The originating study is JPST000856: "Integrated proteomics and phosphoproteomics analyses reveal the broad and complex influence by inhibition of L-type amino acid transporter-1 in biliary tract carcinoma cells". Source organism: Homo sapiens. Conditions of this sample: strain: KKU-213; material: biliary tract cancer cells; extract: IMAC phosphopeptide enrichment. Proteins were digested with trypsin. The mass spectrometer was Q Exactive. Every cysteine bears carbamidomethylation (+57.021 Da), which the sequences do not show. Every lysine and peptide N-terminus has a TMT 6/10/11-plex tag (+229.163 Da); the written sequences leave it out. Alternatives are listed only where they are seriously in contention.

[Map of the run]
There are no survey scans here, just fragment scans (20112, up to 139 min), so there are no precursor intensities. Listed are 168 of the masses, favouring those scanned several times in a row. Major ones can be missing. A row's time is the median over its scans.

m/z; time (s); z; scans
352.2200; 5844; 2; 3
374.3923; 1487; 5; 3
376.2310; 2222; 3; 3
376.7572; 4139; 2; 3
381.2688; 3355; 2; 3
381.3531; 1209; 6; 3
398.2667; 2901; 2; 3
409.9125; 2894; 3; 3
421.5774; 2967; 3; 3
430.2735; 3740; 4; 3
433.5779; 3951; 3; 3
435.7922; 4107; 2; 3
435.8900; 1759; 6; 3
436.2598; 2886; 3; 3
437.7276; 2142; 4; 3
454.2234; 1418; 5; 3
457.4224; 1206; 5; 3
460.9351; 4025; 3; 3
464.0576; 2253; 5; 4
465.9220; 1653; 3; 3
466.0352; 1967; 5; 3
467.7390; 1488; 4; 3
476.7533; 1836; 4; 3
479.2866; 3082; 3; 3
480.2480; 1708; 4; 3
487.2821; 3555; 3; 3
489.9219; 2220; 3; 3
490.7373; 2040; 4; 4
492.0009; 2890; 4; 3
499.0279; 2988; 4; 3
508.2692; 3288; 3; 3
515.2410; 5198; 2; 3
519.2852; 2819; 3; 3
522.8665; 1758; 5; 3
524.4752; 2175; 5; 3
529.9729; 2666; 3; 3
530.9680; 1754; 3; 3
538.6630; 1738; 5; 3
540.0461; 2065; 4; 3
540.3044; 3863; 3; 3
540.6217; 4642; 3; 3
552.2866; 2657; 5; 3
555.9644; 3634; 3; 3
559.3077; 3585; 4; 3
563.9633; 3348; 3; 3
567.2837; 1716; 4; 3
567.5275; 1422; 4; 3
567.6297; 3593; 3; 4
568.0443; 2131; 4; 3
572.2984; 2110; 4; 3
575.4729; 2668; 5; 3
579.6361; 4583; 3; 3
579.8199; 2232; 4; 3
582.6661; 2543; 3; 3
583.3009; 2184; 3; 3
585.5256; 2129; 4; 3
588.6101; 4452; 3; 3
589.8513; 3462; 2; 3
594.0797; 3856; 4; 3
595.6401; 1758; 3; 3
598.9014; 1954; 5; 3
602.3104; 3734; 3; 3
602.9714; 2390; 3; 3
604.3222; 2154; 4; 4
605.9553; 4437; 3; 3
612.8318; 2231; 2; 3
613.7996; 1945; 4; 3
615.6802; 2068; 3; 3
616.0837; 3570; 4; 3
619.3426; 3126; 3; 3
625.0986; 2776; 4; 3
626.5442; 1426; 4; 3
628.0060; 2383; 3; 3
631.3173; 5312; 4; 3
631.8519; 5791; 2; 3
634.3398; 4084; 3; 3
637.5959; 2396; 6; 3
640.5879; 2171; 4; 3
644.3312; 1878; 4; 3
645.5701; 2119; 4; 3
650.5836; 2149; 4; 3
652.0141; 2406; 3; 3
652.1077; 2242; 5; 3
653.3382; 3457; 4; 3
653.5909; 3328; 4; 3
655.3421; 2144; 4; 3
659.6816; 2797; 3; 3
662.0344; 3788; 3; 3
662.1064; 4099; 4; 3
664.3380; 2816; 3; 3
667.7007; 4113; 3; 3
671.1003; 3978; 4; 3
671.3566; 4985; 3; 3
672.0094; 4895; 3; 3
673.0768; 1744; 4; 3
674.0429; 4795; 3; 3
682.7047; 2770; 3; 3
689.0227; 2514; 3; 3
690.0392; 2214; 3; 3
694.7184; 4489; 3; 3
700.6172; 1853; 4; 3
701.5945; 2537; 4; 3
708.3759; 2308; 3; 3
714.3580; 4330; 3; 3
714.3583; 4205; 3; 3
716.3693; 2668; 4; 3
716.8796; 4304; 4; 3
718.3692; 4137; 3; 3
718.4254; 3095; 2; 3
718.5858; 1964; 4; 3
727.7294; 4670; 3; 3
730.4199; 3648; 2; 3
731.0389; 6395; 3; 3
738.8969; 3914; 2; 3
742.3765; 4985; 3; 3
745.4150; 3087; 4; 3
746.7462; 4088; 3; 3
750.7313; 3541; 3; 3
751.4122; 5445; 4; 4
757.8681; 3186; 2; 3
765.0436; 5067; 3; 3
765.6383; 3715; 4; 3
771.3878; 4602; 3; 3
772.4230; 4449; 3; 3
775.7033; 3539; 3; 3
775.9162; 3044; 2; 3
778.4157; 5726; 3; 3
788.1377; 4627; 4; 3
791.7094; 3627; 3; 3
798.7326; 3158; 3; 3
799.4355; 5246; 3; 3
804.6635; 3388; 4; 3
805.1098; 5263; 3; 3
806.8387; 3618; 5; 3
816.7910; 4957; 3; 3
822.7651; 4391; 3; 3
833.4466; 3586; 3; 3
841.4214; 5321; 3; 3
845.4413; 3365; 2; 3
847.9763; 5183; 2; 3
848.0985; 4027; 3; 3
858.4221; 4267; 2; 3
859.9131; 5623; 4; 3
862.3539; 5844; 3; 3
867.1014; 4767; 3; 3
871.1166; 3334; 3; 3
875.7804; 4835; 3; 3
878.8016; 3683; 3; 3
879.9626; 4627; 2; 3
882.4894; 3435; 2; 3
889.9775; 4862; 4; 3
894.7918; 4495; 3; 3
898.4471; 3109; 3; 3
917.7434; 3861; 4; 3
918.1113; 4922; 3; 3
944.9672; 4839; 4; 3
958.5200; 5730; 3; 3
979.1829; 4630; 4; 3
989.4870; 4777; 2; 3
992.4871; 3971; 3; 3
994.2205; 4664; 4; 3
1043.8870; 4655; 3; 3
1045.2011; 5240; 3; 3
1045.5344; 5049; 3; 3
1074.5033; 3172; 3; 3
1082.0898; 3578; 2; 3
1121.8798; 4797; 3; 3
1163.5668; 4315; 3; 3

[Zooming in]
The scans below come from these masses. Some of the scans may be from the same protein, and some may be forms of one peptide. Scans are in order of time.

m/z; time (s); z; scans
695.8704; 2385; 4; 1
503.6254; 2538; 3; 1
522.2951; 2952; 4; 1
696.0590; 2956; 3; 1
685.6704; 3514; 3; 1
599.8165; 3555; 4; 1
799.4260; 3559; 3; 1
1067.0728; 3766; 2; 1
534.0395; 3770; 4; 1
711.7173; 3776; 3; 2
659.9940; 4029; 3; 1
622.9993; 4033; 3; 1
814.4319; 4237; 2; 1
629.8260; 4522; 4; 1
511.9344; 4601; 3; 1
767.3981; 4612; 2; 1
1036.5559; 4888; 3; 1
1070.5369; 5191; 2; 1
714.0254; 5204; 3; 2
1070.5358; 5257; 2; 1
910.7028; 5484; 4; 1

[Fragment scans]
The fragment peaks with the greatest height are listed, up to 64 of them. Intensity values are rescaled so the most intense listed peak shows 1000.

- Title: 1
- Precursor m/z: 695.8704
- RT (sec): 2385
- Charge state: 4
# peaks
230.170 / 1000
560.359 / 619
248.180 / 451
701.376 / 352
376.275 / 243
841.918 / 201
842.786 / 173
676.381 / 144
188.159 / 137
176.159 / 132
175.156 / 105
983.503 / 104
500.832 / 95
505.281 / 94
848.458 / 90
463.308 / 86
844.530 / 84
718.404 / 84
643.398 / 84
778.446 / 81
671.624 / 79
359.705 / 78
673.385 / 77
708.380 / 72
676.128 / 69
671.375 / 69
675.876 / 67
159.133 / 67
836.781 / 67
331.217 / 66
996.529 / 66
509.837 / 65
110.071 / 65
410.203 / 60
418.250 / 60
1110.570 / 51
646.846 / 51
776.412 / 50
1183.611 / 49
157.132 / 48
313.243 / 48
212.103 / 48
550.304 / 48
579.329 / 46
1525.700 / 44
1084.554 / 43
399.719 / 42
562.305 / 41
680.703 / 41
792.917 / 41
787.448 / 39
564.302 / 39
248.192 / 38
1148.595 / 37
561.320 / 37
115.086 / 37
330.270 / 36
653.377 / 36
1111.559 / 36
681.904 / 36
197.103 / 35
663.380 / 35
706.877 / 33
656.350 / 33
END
Peak annotations: y1 (376.28); y2 (463.31); y3 (560.36); y13++ (983.50); b1 (331.22); b2 (418.25); b3 (505.28); b4 (562.31); b5 (718.40); b5++ (359.71); b9++ (564.30); b14++ (841.92); b15+++ (680.70); y4-H3PO4 (643.40); y5-H3PO4++ (500.83); y10-H3PO4++ (778.45); b5-NH3 (701.38); b6-NH3++ (399.72); b9-NH3 (1110.57); internal-PPSQ (410.20); tag ion (230.17)
Best hit: TSSGRPPSQPNTQDKT[Phospho]PSK
Chance of being right: 99%
Protein: Cip1-interacting zinc finger protein (CIZ1, Q9ULV3)

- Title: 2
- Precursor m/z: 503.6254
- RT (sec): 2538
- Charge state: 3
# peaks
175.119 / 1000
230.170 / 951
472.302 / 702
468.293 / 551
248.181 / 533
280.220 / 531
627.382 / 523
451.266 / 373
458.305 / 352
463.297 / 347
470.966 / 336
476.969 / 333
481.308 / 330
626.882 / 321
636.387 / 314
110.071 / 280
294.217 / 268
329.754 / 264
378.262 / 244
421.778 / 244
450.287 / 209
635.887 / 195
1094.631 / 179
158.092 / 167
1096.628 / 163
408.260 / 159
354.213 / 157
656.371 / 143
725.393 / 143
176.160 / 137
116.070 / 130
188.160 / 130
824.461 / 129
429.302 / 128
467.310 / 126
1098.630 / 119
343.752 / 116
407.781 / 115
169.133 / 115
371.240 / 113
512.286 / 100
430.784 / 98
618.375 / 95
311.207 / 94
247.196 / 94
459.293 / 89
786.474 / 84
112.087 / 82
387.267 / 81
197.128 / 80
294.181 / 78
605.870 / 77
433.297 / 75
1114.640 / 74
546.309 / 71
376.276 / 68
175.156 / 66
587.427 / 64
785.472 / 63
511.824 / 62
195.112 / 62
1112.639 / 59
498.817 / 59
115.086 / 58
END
Peak annotations: y1 (175.12); y3 (371.24); y4 (468.29); y6 (656.37); b1 (587.43); b1++ (294.22); b2++ (343.75); y1-NH3 (158.09); y3-NH3 (354.21); y4-NH3 (451.27); y7-H3PO4 (725.39); y8-H3PO4 (824.46); b3-H3PO4++ (378.26); b4-H3PO4++ (421.78); b5-H3PO4++ (472.30); b5-H2O++ (512.29); p-H3PO4+++ (470.97); internal-PPV (294.18); imm(R-NH3) (112.09); tag ion (230.17)
Best hit: KVS[Phospho]STPPVR
Chance of being right: 75%
Could also be: KVSST[Phospho]PPVR (confidence 20%)
Protein: Pecanex-like protein 3 (PCNX3, Q9H6A9)

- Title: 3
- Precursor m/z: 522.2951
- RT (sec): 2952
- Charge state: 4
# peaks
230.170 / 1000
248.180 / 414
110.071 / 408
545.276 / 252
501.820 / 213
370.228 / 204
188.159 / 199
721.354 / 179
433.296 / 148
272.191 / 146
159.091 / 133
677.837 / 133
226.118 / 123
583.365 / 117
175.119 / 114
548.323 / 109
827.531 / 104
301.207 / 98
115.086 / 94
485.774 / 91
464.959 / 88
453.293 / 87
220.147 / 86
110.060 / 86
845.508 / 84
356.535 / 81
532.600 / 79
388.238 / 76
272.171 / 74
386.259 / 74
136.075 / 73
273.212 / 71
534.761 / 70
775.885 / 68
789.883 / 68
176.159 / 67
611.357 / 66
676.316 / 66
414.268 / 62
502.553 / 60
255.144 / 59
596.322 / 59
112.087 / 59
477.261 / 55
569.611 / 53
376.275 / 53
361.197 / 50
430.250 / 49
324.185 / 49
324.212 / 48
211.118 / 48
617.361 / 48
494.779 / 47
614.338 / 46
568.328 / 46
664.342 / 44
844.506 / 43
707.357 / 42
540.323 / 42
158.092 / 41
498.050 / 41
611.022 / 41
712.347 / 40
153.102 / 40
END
Peak annotations: y1 (175.12); y2 (272.17); y5 (827.53); y5++ (414.27); y8++ (583.37); y10+++ (464.96); y12+++ (540.32); b1 (301.21); y1-NH3 (158.09); y2-NH3 (255.14); b2-H3PO4 (370.23); b4-H3PO4 (596.32); a1 (273.21); imm(R-NH3) (112.09); tag ion (230.17)
Best hit: AS[Phospho]PEARPQIPTKPR
Chance of being right: 99%
Protein: MICAL-like protein 1 (MICALL1, Q8N3F8)

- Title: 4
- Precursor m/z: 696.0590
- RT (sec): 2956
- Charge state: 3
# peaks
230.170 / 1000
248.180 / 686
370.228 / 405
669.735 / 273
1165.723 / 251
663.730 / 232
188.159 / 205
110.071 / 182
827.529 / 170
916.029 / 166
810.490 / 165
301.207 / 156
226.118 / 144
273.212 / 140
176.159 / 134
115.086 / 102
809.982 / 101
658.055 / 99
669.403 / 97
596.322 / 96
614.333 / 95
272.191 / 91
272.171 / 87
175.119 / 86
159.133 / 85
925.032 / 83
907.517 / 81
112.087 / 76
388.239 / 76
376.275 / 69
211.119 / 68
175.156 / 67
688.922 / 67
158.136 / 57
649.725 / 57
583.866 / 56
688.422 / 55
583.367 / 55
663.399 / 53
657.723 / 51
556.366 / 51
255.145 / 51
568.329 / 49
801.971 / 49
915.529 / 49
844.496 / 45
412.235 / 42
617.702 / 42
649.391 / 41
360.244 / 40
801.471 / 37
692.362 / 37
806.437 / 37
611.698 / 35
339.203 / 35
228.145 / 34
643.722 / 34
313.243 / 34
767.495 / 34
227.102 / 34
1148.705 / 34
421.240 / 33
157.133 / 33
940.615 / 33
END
The same neutral mass as scan 3, at another charge and at about the same time. Shared peaks include that scan's b1, y1, y2, y5 and y8++.
Peak annotations: y1 (175.12); y2 (272.17); y5 (827.53); y6 (940.62); y8 (1165.72); y8++ (583.37); y12++ (809.98); b1 (301.21); y2-NH3 (255.15); y8-NH3 (1148.71); y10-NH3++ (688.42); y12-NH3++ (801.47); y13-H3PO4++ (844.50); b2-H3PO4 (370.23); b4-H3PO4 (596.32); b6-H3PO4++ (412.24); a1 (273.21); p-H3PO4+++ (663.40); internal-PQI (339.20); internal-PTK (556.37); imm(R-NH3) (112.09); tag ion (230.17); y8++ isotope (583.87); y10-NH3++ isotope (688.92); y12-NH3++ isotope (801.97); y12++ isotope (810.49)
Best hit: AS[Phospho]PEARPQIPTKPR
Chance of being right: 99%
Protein: MICAL-like protein 1 (MICALL1, Q8N3F8)

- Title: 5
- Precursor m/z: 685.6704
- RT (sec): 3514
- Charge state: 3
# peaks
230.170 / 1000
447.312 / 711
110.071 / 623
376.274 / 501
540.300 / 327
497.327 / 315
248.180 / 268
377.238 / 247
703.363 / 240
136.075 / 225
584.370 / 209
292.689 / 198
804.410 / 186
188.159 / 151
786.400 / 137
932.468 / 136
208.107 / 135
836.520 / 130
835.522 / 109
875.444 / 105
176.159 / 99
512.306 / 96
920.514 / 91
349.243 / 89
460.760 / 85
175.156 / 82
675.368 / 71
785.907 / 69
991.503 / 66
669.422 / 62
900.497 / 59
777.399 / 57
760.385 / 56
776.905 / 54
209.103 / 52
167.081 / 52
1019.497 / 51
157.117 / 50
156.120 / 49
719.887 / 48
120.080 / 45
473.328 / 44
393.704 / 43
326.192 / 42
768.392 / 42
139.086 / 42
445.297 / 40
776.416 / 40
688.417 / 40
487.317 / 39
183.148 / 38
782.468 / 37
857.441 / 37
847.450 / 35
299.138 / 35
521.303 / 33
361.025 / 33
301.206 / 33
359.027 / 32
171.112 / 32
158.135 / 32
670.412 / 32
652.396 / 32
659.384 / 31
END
Peak annotations: y1 (376.27); y2 (447.31); y3 (584.37); y3++ (292.69); y5 (782.47); b1 (377.24); b2 (540.30); b3 (703.36); b4 (804.41); b5 (875.44); b6 (932.47); b7 (1019.50); b4-H2O (786.40); b5-H2O (857.44); a1 (349.24); a2 (512.31); a3 (675.37); a4 (776.42); a5 (847.45); a7 (991.50); internal-HA (209.10); imm(H) (110.07); imm(F) (120.08); imm(Y) (136.08); tag ion (230.17)
Best hit: FYYTAGSSS[Phospho]PTHAK
Chance of being right: 70%
Could also be: FYYTAGSS[Phospho]SPTHAK (confidence 25%)
Protein: Claudin-11 (CLDN11, O75508)

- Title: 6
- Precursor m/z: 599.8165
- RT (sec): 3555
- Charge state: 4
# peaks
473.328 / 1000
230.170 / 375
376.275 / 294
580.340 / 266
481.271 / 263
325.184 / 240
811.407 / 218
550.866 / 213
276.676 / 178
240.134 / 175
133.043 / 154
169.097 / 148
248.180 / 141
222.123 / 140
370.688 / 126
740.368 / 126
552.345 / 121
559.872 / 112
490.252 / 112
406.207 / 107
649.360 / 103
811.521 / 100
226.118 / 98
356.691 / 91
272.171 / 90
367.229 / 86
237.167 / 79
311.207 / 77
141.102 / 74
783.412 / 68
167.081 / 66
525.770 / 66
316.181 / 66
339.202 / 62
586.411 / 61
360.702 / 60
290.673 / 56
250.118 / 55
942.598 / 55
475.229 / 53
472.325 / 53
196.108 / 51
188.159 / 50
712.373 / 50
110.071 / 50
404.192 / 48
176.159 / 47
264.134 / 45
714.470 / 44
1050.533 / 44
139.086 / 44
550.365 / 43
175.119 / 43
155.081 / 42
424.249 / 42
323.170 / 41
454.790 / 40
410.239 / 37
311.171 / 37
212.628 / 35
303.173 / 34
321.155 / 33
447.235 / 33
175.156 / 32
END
Peak annotations: y1 (376.28); y2 (473.33); y2++ (237.17); y3 (586.41); y5 (714.47); y6 (811.52); y7++ (454.79); b1 (367.23); b2 (424.25); b2++ (212.63); b3 (481.27); b4 (580.34); b4++ (290.67); b5 (740.37); b5++ (370.69); b6 (811.41); b6++ (406.21); b8++ (490.25); b9 (1050.53); b9++ (525.77); a4 (552.35); a5 (712.37); a6 (783.41); internal-AP-CO (141.10); internal-PG (155.08); internal-AP (169.10); internal-PGA (226.12); internal-APA (240.13); internal-APAA (311.17); internal-PPGA (323.17); internal-PAAV (339.20); internal-PAAVA (410.24); imm(H) (110.07); imm(C(cam)) (133.04); tag ion (230.17)
Best hit: HGGVCAPAAVATS[Phospho]PPGAIPK
Chance of being right: 75%
Could also be: HGGVCAPAAVAT[Phospho]SPPGAIPK (confidence 10%)
Protein: Transforming acidic coiled-coil-containing protein 3 (TACC3, Q9Y6A5)

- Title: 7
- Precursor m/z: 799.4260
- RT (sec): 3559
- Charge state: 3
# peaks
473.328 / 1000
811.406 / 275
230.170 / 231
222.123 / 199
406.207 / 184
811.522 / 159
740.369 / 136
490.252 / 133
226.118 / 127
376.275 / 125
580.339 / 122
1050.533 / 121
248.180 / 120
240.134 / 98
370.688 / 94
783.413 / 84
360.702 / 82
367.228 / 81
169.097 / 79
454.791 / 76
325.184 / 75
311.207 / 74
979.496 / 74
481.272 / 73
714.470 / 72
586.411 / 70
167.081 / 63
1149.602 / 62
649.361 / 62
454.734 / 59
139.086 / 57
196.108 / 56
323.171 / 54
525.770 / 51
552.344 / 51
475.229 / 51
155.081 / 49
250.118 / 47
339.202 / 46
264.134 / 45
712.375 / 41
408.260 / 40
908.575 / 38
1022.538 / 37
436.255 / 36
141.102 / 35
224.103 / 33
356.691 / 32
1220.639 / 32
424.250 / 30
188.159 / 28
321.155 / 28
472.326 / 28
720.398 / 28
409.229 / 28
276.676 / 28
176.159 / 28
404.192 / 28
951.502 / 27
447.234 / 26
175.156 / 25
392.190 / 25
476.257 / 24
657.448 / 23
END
Peak annotations: y1 (376.28); y2 (473.33); y3 (586.41); y4 (657.45); y5 (714.47); y6 (811.52); y7 (908.58); y7++ (454.79); b1 (367.23); b2 (424.25); b3 (481.27); b4 (580.34); b5 (740.37); b5++ (370.69); b6 (811.41); b6++ (406.21); b7++ (454.73); b8 (979.50); b8++ (490.25); b9 (1050.53); b9++ (525.77); b10 (1149.60); b11 (1220.64); a4 (552.34); a5 (712.38); a6 (783.41); a8 (951.50); a9 (1022.54); internal-AP-CO (141.10); internal-PG (155.08); internal-AP (169.10); internal-PGA (226.12); internal-APA (240.13); internal-PPGA (323.17); internal-PAAV (339.20); internal-PPGAI (436.26); tag ion (230.17)
Best hit: HGGVCAPAAVATS[Phospho]PPGAIPK
Chance of being right: 80%
Could also be: HGGVCAPAAVAT[Phospho]SPPGAIPK (confidence 20%)
Protein: Transforming acidic coiled-coil-containing protein 3 (TACC3, Q9Y6A5)

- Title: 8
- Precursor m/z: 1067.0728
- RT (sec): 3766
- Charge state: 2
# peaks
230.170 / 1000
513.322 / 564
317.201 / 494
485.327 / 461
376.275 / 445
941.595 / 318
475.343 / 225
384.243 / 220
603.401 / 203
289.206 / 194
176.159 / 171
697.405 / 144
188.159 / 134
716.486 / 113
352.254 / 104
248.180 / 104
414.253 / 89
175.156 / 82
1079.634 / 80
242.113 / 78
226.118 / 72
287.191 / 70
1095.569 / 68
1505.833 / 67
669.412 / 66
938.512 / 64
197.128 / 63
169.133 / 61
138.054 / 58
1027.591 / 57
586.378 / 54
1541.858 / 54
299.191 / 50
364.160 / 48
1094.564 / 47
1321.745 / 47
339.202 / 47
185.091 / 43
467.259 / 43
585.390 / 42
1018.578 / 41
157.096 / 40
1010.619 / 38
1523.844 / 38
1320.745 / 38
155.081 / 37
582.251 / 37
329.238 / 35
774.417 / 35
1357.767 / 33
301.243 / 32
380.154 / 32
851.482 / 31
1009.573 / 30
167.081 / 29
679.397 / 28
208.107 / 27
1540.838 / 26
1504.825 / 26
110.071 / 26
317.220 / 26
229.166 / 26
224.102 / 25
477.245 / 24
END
Peak annotations: y1 (376.28); y2 (475.34); y3 (603.40); y4 (716.49); y6 (941.60); b1 (317.20); b2 (414.25); b3 (513.32); b5 (697.41); b7 (851.48); b8 (938.51); y3-H2O (585.39); y3-NH3 (586.38); y7-H3PO4 (1010.62); b5-H2O (679.40); b10-H3PO4 (1094.56); a1 (289.21); a3 (485.33); a5 (669.41); internal-PG (155.08); internal-PS-CO (157.10); internal-PS-H2O (167.08); internal-PV-CO (169.13); internal-PS (185.09); internal-PV (197.13); internal-SPG-H2O (224.10); internal-PQ (226.12); internal-SPG (242.11); internal-PQL (339.20); internal-PQLQ (467.26); tag ion (230.17)
Best hit: SPVPSPGSSS[Phospho]PQLQVK
Chance of being right: 85%
Could also be: SPVPSPGSS[Phospho]SPQLQVK (confidence 10%)
Protein: MICAL-like protein 1 (MICALL1, Q8N3F8)

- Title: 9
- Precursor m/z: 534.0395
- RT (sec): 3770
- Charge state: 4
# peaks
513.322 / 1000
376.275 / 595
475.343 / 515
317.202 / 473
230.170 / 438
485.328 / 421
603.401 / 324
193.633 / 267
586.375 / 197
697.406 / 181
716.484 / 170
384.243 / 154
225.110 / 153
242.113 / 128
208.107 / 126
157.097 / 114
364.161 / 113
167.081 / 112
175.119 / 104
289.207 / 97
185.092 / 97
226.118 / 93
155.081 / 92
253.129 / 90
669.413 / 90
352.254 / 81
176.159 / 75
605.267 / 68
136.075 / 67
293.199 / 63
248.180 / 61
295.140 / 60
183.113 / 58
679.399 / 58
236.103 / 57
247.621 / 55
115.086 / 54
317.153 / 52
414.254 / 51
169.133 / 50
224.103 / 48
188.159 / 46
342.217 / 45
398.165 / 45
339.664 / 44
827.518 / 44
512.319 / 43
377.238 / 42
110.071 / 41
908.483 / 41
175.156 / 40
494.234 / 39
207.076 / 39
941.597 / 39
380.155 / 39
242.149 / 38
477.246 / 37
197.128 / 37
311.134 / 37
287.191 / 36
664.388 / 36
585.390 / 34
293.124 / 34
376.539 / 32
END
The same neutral mass as scan 8, at another charge and at about the same time. The peaks in common include scan 8's b2, b3, b5, y1, y2, y3, y4 and y6.
Peak annotations: y1 (376.28); y2 (475.34); y3 (603.40); y4 (716.48); y6 (941.60); b1 (317.20); b2 (414.25); b3 (513.32); b5 (697.41); y3-H2O (585.39); y3-NH3 (586.38); y5-NH3 (827.52); b5-H2O (679.40); a1 (289.21); a3 (485.33); a5 (669.41); internal-PG (155.08); internal-PS-CO (157.10); internal-PS-H2O (167.08); internal-PV-CO (169.13); internal-PS (185.09); internal-PV (197.13); internal-SPG-H2O (224.10); internal-PQ (226.12); internal-SPG (242.11); internal-QL (242.15); tag ion (230.17)
Best hit: SPVPSPGSSS[Phospho]PQLQVK
Chance of being right: 55%
Could also be: SPVPSPGS[Phospho]SSPQLQVK (confidence 25%); SPVPSPGSS[Phospho]SPQLQVK (confidence 20%)
Protein: MICAL-like protein 1 (MICALL1, Q8N3F8)

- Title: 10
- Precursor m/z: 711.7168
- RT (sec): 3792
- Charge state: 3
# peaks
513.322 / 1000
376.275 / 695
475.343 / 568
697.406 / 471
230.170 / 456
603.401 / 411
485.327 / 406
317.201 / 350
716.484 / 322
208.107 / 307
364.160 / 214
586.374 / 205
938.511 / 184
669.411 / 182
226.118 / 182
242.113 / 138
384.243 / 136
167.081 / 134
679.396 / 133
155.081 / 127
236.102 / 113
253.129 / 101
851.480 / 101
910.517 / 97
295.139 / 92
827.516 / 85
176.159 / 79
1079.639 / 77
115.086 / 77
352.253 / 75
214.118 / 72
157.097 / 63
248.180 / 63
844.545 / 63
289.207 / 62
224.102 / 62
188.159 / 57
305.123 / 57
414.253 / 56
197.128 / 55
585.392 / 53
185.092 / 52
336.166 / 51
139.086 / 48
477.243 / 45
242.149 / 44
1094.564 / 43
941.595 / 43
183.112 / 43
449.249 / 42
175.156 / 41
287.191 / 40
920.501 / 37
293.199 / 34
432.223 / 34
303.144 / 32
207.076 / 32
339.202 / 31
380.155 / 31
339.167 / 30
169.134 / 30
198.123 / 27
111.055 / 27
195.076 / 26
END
Same neutral mass as scan 8, at another charge and at about the same time. The peaks in common include that scan's b5, b7, b8, y1, y2, y3, y4 and y6.
Peak annotations: y1 (376.28); y2 (475.34); y3 (603.40); y4 (716.48); y5 (844.55); y6 (941.60); b1 (317.20); b2 (414.25); b3 (513.32); b5 (697.41); b7 (851.48); b8 (938.51); y3-H2O (585.39); y3-NH3 (586.37); y5-NH3 (827.52); b5-H2O (679.40); b8-H2O (920.50); b10-H3PO4 (1094.56); a1 (289.21); a3 (485.33); a5 (669.41); a8 (910.52); internal-PG (155.08); internal-PS-CO (157.10); internal-PS-H2O (167.08); internal-PV-CO (169.13); internal-PS (185.09); internal-PV (197.13); internal-PQ-CO (198.12); internal-SPG-H2O (224.10); internal-PQ (226.12); internal-SPG (242.11); internal-QL (242.15); internal-PSPG (339.17); internal-PQL (339.20); tag ion (230.17)
Best hit: SPVPSPGSSS[Phospho]PQLQVK
Chance of being right: 80%
Could also be: SPVPSPGSS[Phospho]SPQLQVK (confidence 20%)
Protein: MICAL-like protein 1 (MICALL1, Q8N3F8)

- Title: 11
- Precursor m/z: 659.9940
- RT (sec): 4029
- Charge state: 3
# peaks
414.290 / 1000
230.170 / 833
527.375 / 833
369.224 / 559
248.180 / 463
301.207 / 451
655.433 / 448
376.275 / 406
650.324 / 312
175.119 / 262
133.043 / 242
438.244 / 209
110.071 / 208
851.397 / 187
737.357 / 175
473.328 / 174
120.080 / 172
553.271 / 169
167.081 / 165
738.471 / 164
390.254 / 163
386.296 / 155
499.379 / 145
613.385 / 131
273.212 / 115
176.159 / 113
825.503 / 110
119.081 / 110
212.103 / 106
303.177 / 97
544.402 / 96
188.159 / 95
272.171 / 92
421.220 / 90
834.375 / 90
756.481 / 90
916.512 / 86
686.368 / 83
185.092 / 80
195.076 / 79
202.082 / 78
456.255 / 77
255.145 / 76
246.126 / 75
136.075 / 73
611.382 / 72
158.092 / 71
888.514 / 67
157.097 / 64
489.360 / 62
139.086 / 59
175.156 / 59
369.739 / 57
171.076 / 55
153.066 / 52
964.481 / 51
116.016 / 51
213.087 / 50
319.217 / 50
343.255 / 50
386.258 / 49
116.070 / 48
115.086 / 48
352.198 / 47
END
Peak annotations: y1 (175.12); y2 (272.17); y3 (369.22); b1 (301.21); b2 (414.29); b3 (527.38); b4 (655.43); b5 (756.48); b6 (916.51); y1-NH3 (158.09); y2-NH3 (255.15); y3-NH3 (352.20); y4-H3PO4 (438.24); y5-H3PO4 (553.27); y6-H3PO4 (650.32); y7-H3PO4 (737.36); y8-H3PO4 (851.40); y9-H3PO4 (964.48); b5-H2O (738.47); a1 (273.21); a2 (386.30); a3 (499.38); a6 (888.51); internal-SP-CO (157.10); internal-SP-H2O (167.08); internal-SP (185.09); internal-NS (202.08); internal-PD (213.09); imm(C(cam)) (133.04); tag ion (230.17)
Best hit: ALIQTCLNSPDS[Phospho]PPR
Chance of being right: 95%
Protein: Serum response factor (SRF, P11831)

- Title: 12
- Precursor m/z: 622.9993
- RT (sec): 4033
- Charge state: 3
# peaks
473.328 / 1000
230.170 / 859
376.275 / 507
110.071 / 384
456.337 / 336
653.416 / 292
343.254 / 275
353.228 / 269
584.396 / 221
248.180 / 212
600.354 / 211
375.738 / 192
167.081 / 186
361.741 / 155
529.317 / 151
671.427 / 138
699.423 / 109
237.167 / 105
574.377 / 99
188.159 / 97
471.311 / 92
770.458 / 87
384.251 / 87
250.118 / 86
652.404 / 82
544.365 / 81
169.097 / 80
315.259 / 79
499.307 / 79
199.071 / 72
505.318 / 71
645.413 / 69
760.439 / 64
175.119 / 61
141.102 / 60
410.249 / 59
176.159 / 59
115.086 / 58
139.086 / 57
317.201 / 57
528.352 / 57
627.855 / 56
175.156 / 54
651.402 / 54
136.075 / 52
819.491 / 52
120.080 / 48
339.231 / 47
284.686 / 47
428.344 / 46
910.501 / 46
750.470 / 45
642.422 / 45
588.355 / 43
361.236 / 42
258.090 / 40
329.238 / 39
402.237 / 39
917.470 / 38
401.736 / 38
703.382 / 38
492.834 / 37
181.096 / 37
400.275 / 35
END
Peak annotations: y1 (376.28); y2 (473.33); y2++ (237.17); y3 (544.37); y4 (645.41); y5 (760.44); b1 (343.25); b2 (456.34); b3 (584.40); b4-H3PO4 (653.42); b5-H3PO4 (750.47); b6-H3PO4 (910.50); a1 (315.26); a2 (428.34); tag ion (230.17)
Best hit: LLQS[Phospho]PCVDTAPK
Chance of being right: 99%
Protein: Sodium-coupled neutral amino acid transporter 7 (SLC38A7, Q9NVC3)

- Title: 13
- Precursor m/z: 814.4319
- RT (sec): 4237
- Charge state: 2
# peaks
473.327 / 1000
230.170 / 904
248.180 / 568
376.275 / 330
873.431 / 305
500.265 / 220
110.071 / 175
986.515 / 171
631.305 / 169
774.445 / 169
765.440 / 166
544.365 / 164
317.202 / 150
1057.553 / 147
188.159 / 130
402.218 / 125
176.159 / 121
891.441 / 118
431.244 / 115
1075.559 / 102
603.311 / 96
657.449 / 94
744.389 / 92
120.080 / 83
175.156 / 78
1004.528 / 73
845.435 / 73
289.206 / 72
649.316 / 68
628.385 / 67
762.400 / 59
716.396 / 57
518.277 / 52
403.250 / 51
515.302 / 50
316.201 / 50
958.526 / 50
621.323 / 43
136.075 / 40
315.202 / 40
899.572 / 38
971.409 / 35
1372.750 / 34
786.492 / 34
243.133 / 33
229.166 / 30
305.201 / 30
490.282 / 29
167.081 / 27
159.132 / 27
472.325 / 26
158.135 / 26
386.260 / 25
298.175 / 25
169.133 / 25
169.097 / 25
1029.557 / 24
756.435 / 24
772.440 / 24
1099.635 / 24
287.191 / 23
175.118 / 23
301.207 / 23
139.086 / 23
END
Peak annotations: y1 (376.28); y2 (473.33); y3 (544.37); y4 (657.45); y5 (786.49); y6 (899.57); b1 (317.20); b2 (431.24); b6 (971.41); y8-H3PO4 (1099.64); b3-H3PO4 (500.27); b4-H3PO4 (631.31); b5-H3PO4 (744.39); b6-H3PO4 (873.43); b7-H3PO4 (986.52); b8-H3PO4 (1057.55); a1 (289.21); a2 (403.25); p-H3PO4++ (765.44); internal-AP (169.10); internal-LE (243.13); tag ion (230.17)
Best hit: SNS[Phospho]MLELAPK
Chance of being right: 99%
Protein: Cingulin (CGN, Q9P2M7)

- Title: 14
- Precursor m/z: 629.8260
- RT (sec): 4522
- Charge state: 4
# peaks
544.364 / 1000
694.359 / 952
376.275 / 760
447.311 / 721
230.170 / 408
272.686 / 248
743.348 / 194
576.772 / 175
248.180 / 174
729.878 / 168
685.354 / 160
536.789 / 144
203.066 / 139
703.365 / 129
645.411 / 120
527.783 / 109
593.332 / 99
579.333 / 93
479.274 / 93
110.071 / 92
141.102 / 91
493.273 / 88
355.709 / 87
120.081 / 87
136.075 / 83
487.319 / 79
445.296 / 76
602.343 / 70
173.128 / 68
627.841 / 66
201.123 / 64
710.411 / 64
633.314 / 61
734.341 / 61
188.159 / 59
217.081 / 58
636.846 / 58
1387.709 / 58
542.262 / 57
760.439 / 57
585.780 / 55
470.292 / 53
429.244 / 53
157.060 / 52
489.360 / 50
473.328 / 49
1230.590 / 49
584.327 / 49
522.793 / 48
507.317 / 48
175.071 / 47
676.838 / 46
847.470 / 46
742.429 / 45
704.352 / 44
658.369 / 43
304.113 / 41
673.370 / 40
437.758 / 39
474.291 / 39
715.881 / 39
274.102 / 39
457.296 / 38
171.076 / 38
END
Peak annotations: y1 (376.28); y2 (447.31); y3 (544.36); y3++ (272.69); y4 (645.41); y5 (760.44); y6 (847.47); b2 (487.32); b7++ (542.26); b8++ (585.78); b11++ (743.35); y5-H2O (742.43); b2-NH3 (470.29); b5-H3PO4 (710.41); b5-H3PO4++ (355.71); b6-H3PO4++ (429.24); b7-H3PO4++ (493.27); b8-H3PO4++ (536.79); b8-H2O++ (576.77); b9-H3PO4++ (593.33); b9-H2O++ (633.31); b10-H3PO4++ (636.85); b11-H3PO4 (1387.71); b11-H3PO4++ (694.36); b11-H2O++ (734.34); b12-H3PO4++ (729.88); internal-SL-CO (173.13); internal-SD-CO (175.07); internal-SL (201.12); internal-SD (203.07); internal-DT (217.08); internal-SDA (274.10); internal-SDT (304.11); imm(F) (120.08); tag ion (230.17)
Best hit: TRPGS[Phospho]FQSLSDALSDTPAK
Chance of being right: 99%
Protein: Spermatogenesis-defective protein 39 homolog (VIPAS39, Q9H9C1)

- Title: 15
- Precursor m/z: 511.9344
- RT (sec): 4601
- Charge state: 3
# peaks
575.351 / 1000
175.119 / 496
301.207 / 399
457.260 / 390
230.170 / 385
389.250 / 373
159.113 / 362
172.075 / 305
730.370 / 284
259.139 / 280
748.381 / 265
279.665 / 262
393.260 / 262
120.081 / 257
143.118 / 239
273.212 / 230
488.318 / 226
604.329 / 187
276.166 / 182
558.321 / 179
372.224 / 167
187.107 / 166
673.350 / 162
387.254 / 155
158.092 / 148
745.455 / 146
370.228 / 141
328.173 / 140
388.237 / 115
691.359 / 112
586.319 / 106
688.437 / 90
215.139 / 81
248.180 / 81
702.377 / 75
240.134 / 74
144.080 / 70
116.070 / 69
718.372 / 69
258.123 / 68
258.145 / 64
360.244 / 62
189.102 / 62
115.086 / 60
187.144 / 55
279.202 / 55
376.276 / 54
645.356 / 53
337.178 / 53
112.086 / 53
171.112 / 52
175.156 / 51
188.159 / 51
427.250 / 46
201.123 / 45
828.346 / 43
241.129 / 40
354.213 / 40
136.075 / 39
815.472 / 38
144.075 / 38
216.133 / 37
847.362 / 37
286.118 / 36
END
Peak annotations: y1 (175.12); y2 (276.17); y3 (389.25); y4 (488.32); y5 (575.35); y6 (688.44); y7 (745.46); b1 (301.21); b2 (388.24); y1-NH3 (158.09); y2-NH3 (259.14); y3-NH3 (372.22); y5-NH3 (558.32); y5-NH3++ (279.67); b2-H2O (370.23); b3-H3PO4 (457.26); b4-H3PO4 (604.33); b5-H3PO4 (691.36); b6-H3PO4 (748.38); b6-H2O (828.35); a1 (273.21); a2 (360.24); internal-GI-CO (143.12); internal-SV-CO (159.11); internal-GI (171.11); internal-SV (187.11); internal-LT-CO (187.14); internal-IS (201.12); internal-LT (215.14); internal-SGI-H2O (240.13); internal-SGI (258.15); imm(R-NH3) (112.09); imm(F) (120.08); tag ion (230.17)
Best hit: ASS[Phospho]FSGISVLTR
Chance of being right: 90%
Could also be: AS[Phospho]SFSGISVLTR (confidence 5%)
Protein: R3H domain-containing protein 1 (R3HDM1, Q15032)

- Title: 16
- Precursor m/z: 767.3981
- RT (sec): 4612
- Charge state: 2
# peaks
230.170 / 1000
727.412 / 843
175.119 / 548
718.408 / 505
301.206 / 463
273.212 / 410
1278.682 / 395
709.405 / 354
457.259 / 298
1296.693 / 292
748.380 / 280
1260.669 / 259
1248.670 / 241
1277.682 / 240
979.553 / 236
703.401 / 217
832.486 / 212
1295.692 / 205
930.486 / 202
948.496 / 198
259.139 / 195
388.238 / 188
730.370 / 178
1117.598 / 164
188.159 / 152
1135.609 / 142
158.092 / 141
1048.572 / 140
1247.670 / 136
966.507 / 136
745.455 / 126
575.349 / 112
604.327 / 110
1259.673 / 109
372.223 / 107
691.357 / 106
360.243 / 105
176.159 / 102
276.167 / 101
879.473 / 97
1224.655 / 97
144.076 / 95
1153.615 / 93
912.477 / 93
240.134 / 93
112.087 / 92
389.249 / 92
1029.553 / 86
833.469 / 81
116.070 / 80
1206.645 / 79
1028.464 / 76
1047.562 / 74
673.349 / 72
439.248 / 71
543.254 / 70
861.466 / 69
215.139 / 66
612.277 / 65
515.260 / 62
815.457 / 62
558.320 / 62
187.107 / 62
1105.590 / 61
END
The same neutral mass as scan 15, in a different charge state and at about the same time. Shared peaks include that scan's b1, b2, y1, y2, y3, y5 and y7.
Peak annotations: y1 (175.12); y2 (276.17); y3 (389.25); y5 (575.35); y7 (745.46); y8 (832.49); y9 (979.55); b1 (301.21); b2 (388.24); y1-NH3 (158.09); y2-NH3 (259.14); y3-NH3 (372.22); y5-NH3 (558.32); y8-NH3 (815.46); y10-H3PO4 (1048.57); y11-H3PO4 (1135.61); b3-H3PO4 (457.26); b4-H3PO4 (604.33); b5-H3PO4 (691.36); b6-H3PO4 (748.38); b7-H3PO4 (861.47); b8-H3PO4 (948.50); b8-H2O (1028.46); b9-H3PO4 (1047.56); a1 (273.21); a2 (360.24); p-H3PO4++ (718.41); internal-SV (187.11); internal-LT (215.14); imm(R-NH3) (112.09); tag ion (230.17)
Best hit: ASS[Phospho]FSGISVLTR
Chance of being right: 99%
Protein: R3H domain-containing protein 1 (R3HDM1, Q15032)

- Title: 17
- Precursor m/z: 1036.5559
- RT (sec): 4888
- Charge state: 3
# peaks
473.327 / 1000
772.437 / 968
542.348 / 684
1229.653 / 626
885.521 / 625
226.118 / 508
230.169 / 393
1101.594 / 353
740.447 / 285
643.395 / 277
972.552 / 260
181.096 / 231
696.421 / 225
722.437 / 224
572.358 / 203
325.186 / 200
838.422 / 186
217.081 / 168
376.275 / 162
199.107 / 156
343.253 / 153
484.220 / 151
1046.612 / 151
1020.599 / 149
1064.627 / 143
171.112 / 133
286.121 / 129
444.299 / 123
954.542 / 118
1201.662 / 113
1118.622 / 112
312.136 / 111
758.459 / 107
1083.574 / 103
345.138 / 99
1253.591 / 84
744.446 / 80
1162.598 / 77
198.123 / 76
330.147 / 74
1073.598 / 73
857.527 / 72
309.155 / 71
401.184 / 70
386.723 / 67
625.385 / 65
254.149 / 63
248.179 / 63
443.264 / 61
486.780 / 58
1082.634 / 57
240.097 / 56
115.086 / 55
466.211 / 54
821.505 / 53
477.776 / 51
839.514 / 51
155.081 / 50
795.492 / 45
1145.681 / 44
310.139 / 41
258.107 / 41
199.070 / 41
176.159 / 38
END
Peak annotations: y1 (376.28); y2 (473.33); y5 (772.44); y5++ (386.72); y6 (885.52); y6++ (443.26); y7 (972.55); y7++ (486.78); y8 (1101.59); y3-H2O (542.35); y7-H2O (954.54); y7-H2O++ (477.78); y8-H2O (1083.57); tag ion (230.17)
Best hit: AYERHVLLLGFT[Phospho]PLSESIPDSPK
Chance of being right: 40%
Could also be: AYERHVLLLGFTPLS[Phospho]ESIPDSPK (confidence 40%)
Protein: Fatty acid hydroxylase domain-containing protein 2 (FAXDC2, Q96IV6), if the peptide is right

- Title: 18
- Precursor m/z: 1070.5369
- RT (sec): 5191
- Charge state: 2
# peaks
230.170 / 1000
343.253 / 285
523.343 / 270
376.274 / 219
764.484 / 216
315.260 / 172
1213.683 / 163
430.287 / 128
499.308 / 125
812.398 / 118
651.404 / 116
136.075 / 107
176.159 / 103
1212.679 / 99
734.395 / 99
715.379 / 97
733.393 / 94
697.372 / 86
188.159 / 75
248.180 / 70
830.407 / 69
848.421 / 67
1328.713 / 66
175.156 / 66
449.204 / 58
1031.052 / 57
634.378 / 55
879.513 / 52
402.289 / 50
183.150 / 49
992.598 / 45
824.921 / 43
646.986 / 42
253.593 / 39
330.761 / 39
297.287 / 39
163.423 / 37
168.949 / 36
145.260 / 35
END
Peak annotations: y1 (376.27); y2 (523.34); y3 (651.40); y4 (764.48); y5 (879.51); y6 (992.60); y8 (1212.68); b1 (343.25); b2 (430.29); y3-NH3 (634.38); b3-H3PO4 (499.31); b5-H3PO4 (715.38); b6-H3PO4 (830.41); a1 (315.26); a2 (402.29); internal-DGYI (449.20); imm(Y) (136.08); tag ion (230.17)
Best hit: LSS[Phospho]TDDGYIDLQFK
Chance of being right: 40%
Could also be: LSSTDDGY[Phospho]IDLQFK (confidence 40%); LSST[Phospho]DDGYIDLQFK (confidence 15%)
Protein: Transmembrane protein 230 (TMEM230, Q96A57)

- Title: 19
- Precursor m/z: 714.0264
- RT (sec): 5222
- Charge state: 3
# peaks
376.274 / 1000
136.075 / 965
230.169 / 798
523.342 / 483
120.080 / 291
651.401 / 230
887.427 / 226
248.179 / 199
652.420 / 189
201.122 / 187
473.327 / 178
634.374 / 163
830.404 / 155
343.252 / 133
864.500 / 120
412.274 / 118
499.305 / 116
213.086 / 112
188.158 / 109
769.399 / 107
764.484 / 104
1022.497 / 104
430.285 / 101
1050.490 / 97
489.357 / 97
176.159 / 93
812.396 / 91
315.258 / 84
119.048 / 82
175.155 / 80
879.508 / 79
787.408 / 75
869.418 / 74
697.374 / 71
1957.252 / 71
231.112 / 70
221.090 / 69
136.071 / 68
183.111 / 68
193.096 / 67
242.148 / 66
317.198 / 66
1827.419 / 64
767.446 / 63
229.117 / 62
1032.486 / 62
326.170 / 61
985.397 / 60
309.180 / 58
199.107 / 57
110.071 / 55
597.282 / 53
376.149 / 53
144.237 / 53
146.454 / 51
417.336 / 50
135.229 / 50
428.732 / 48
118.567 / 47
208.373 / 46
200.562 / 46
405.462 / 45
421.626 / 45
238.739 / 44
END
Peak annotations: y1 (376.27); y2 (523.34); y3 (651.40); y4 (764.48); y5 (879.51); b1 (343.25); b2 (430.29); b3 (597.28); b7 (985.40); y3-NH3 (634.37); b2-H2O (412.27); b3-H3PO4 (499.31); b6-H3PO4 (830.40); b7-H3PO4 (887.43); b8-H3PO4 (1050.49); a1 (315.26); internal-GY-CO (193.10); internal-ID-CO (201.12); internal-GY (221.09); internal-ID (229.12); internal-LQ (242.15); imm(F) (120.08); imm(Y) (136.08); tag ion (230.17)
Best hit: LSS[Phospho]TDDGYIDLQFK
Chance of being right: 85%
Could also be: LS[Phospho]STDDGYIDLQFK (confidence 10%); LSST[Phospho]DDGYIDLQFK (confidence 5%)
Protein: Transmembrane protein 230 (TMEM230, Q96A57)

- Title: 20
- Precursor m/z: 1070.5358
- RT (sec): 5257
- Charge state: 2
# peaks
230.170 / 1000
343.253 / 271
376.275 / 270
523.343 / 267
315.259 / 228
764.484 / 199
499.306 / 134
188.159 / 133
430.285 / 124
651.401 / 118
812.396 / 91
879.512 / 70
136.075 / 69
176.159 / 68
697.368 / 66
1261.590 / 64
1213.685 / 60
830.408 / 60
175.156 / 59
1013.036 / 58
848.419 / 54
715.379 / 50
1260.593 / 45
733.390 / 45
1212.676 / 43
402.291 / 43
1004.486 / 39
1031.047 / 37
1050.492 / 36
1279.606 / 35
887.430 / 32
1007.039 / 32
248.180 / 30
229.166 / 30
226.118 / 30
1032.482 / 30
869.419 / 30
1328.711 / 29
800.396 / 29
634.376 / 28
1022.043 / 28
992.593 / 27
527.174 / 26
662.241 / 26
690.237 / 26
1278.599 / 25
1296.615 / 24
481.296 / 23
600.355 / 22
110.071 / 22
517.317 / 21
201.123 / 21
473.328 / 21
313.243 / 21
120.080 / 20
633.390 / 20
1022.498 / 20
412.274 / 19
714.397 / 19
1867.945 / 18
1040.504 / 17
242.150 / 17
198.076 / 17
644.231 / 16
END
Same neutral mass as scan 19, in a different charge state. A modification may sit on another residue here, which would move the fragments between the two sites. The peaks in common include that scan's b1, b2, y1, y2, y3, y4 and y5.
Peak annotations: y1 (376.28); y2 (523.34); y3 (651.40); y4 (764.48); y5 (879.51); y6 (992.59); y8 (1212.68); b1 (343.25); b2 (430.29); b3 (517.32); y3-H2O (633.39); y3-NH3 (634.38); b2-H2O (412.27); b3-H2O (499.31); b4-H3PO4 (600.36); b5-H3PO4 (715.38); b6-H3PO4 (830.41); b7-H3PO4 (887.43); b8-H3PO4 (1050.49); b10-H3PO4 (1278.60); a1 (315.26); a2 (402.29); internal-LQ (242.15); imm(F) (120.08); imm(Y) (136.08); tag ion (230.17); y8 isotope (1213.69); b10-H3PO4 isotope (1279.61)
Best hit: LSST[Phospho]DDGYIDLQFK
Chance of being right: 90%
Could also be: LSS[Phospho]TDDGYIDLQFK (confidence 5%)
Protein: Transmembrane protein 230 (TMEM230, Q96A57)

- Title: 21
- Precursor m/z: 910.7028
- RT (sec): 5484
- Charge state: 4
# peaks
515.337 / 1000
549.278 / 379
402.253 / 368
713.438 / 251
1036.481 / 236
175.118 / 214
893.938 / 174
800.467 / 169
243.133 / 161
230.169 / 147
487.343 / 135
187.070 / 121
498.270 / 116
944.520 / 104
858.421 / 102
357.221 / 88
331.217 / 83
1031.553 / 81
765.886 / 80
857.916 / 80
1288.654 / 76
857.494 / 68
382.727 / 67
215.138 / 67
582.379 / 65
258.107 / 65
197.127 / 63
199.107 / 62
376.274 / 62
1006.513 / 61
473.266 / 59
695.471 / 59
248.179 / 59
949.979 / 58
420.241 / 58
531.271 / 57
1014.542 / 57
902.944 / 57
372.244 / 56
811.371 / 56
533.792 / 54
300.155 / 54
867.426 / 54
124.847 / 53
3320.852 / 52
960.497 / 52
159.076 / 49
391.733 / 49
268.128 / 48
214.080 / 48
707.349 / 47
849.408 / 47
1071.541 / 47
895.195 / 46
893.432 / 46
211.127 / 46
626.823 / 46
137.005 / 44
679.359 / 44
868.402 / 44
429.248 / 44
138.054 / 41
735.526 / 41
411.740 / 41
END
Peak annotations: y1 (175.12); y5 (549.28); y7 (811.37); y10 (1036.48); b1 (331.22); b2 (402.25); b3 (515.34); b5 (713.44); b6 (800.47); b7 (857.49); b8 (944.52); b9 (1031.55); b12 (1288.65); y5-H2O (531.27); y17-H3PO4++ (857.92); y18-H3PO4++ (893.43); y19-H3PO4++ (949.98); y20-H3PO4++ (1006.51); a3 (487.34); internal-SA (159.08); internal-GE (187.07); internal-VP (197.13); internal-PT (199.11); internal-EL-CO (215.14); internal-EL (243.13); internal-AGE (258.11); internal-GEL (300.16); tag ion (230.17); y17-H3PO4++ isotope (858.42)
Best hit: TALPTSGSSAGELELLAGEVPARS[Phospho]PGAFDMSGVR
Chance of being right: 99%
Protein: Epsin-1 (EPN1, Q9Y6I3)

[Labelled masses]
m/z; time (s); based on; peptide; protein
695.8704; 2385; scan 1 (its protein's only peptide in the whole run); TSSGRPPSQPNTQDKT[Phospho]PSK; CIZ1 (rests on one peptide)
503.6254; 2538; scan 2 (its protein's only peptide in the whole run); KVS[Phospho]STPPVR (site uncertain); PCNX3 (rests on one peptide)
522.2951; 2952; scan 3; AS[Phospho]PEARPQIPTKPR; MICALL1
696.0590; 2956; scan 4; AS[Phospho]PEARPQIPTKPR; MICALL1
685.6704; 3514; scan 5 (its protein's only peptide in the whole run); FYYTAGSSS[Phospho]PTHAK (site uncertain); CLDN11 (rests on one peptide)
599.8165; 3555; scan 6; HGGVCAPAAVATS[Phospho]PPGAIPK (site uncertain); TACC3
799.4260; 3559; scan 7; HGGVCAPAAVATS[Phospho]PPGAIPK (site uncertain); TACC3
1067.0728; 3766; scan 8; SPVPSPGSSS[Phospho]PQLQVK (site uncertain); MICALL1
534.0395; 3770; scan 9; SPVPSPGSSS[Phospho]PQLQVK (site uncertain); MICALL1
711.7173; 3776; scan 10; SPVPSPGSSS[Phospho]PQLQVK (site uncertain); MICALL1
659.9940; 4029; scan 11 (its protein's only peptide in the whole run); ALIQTCLNSPDS[Phospho]PPR; SRF (rests on one peptide)
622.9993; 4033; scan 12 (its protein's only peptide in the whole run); LLQS[Phospho]PCVDTAPK; SLC38A7 (rests on one peptide)
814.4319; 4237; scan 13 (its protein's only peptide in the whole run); SNS[Phospho]MLELAPK; CGN (rests on one peptide)
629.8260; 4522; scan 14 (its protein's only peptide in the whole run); TRPGS[Phospho]FQSLSDALSDTPAK; VIPAS39 (rests on one peptide)
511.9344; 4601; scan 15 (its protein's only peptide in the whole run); ASS[Phospho]FSGISVLTR (site uncertain); R3HDM1 (rests on one peptide)
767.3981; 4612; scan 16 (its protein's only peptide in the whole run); ASS[Phospho]FSGISVLTR; R3HDM1 (rests on one peptide)
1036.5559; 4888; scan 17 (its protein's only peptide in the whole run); AYERHVLLLGFT[Phospho]PLSESIPDSPK (only a guess); FAXDC2, if the peptide is right (rests on one peptide)
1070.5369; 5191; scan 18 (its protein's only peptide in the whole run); LSS[Phospho]TDDGYIDLQFK (site uncertain); TMEM230 (rests on one peptide)
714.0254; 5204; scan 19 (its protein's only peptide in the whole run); LSS[Phospho]TDDGYIDLQFK (site uncertain); TMEM230 (rests on one peptide)
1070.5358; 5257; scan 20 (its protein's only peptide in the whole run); LSST[Phospho]DDGYIDLQFK (site uncertain); TMEM230 (rests on one peptide)
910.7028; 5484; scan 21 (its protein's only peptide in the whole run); TALPTSGSSAGELELLAGEVPARS[Phospho]PGAFDMSGVR; EPN1 (rests on one peptide)

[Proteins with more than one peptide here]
- Scans 3, 4, 8, 9 and 10: 2 peptides of MICAL-like protein 1 (MICALL1, Q8N3F8). These scans cover residues 272-285 and 612-627 of its 863 residues.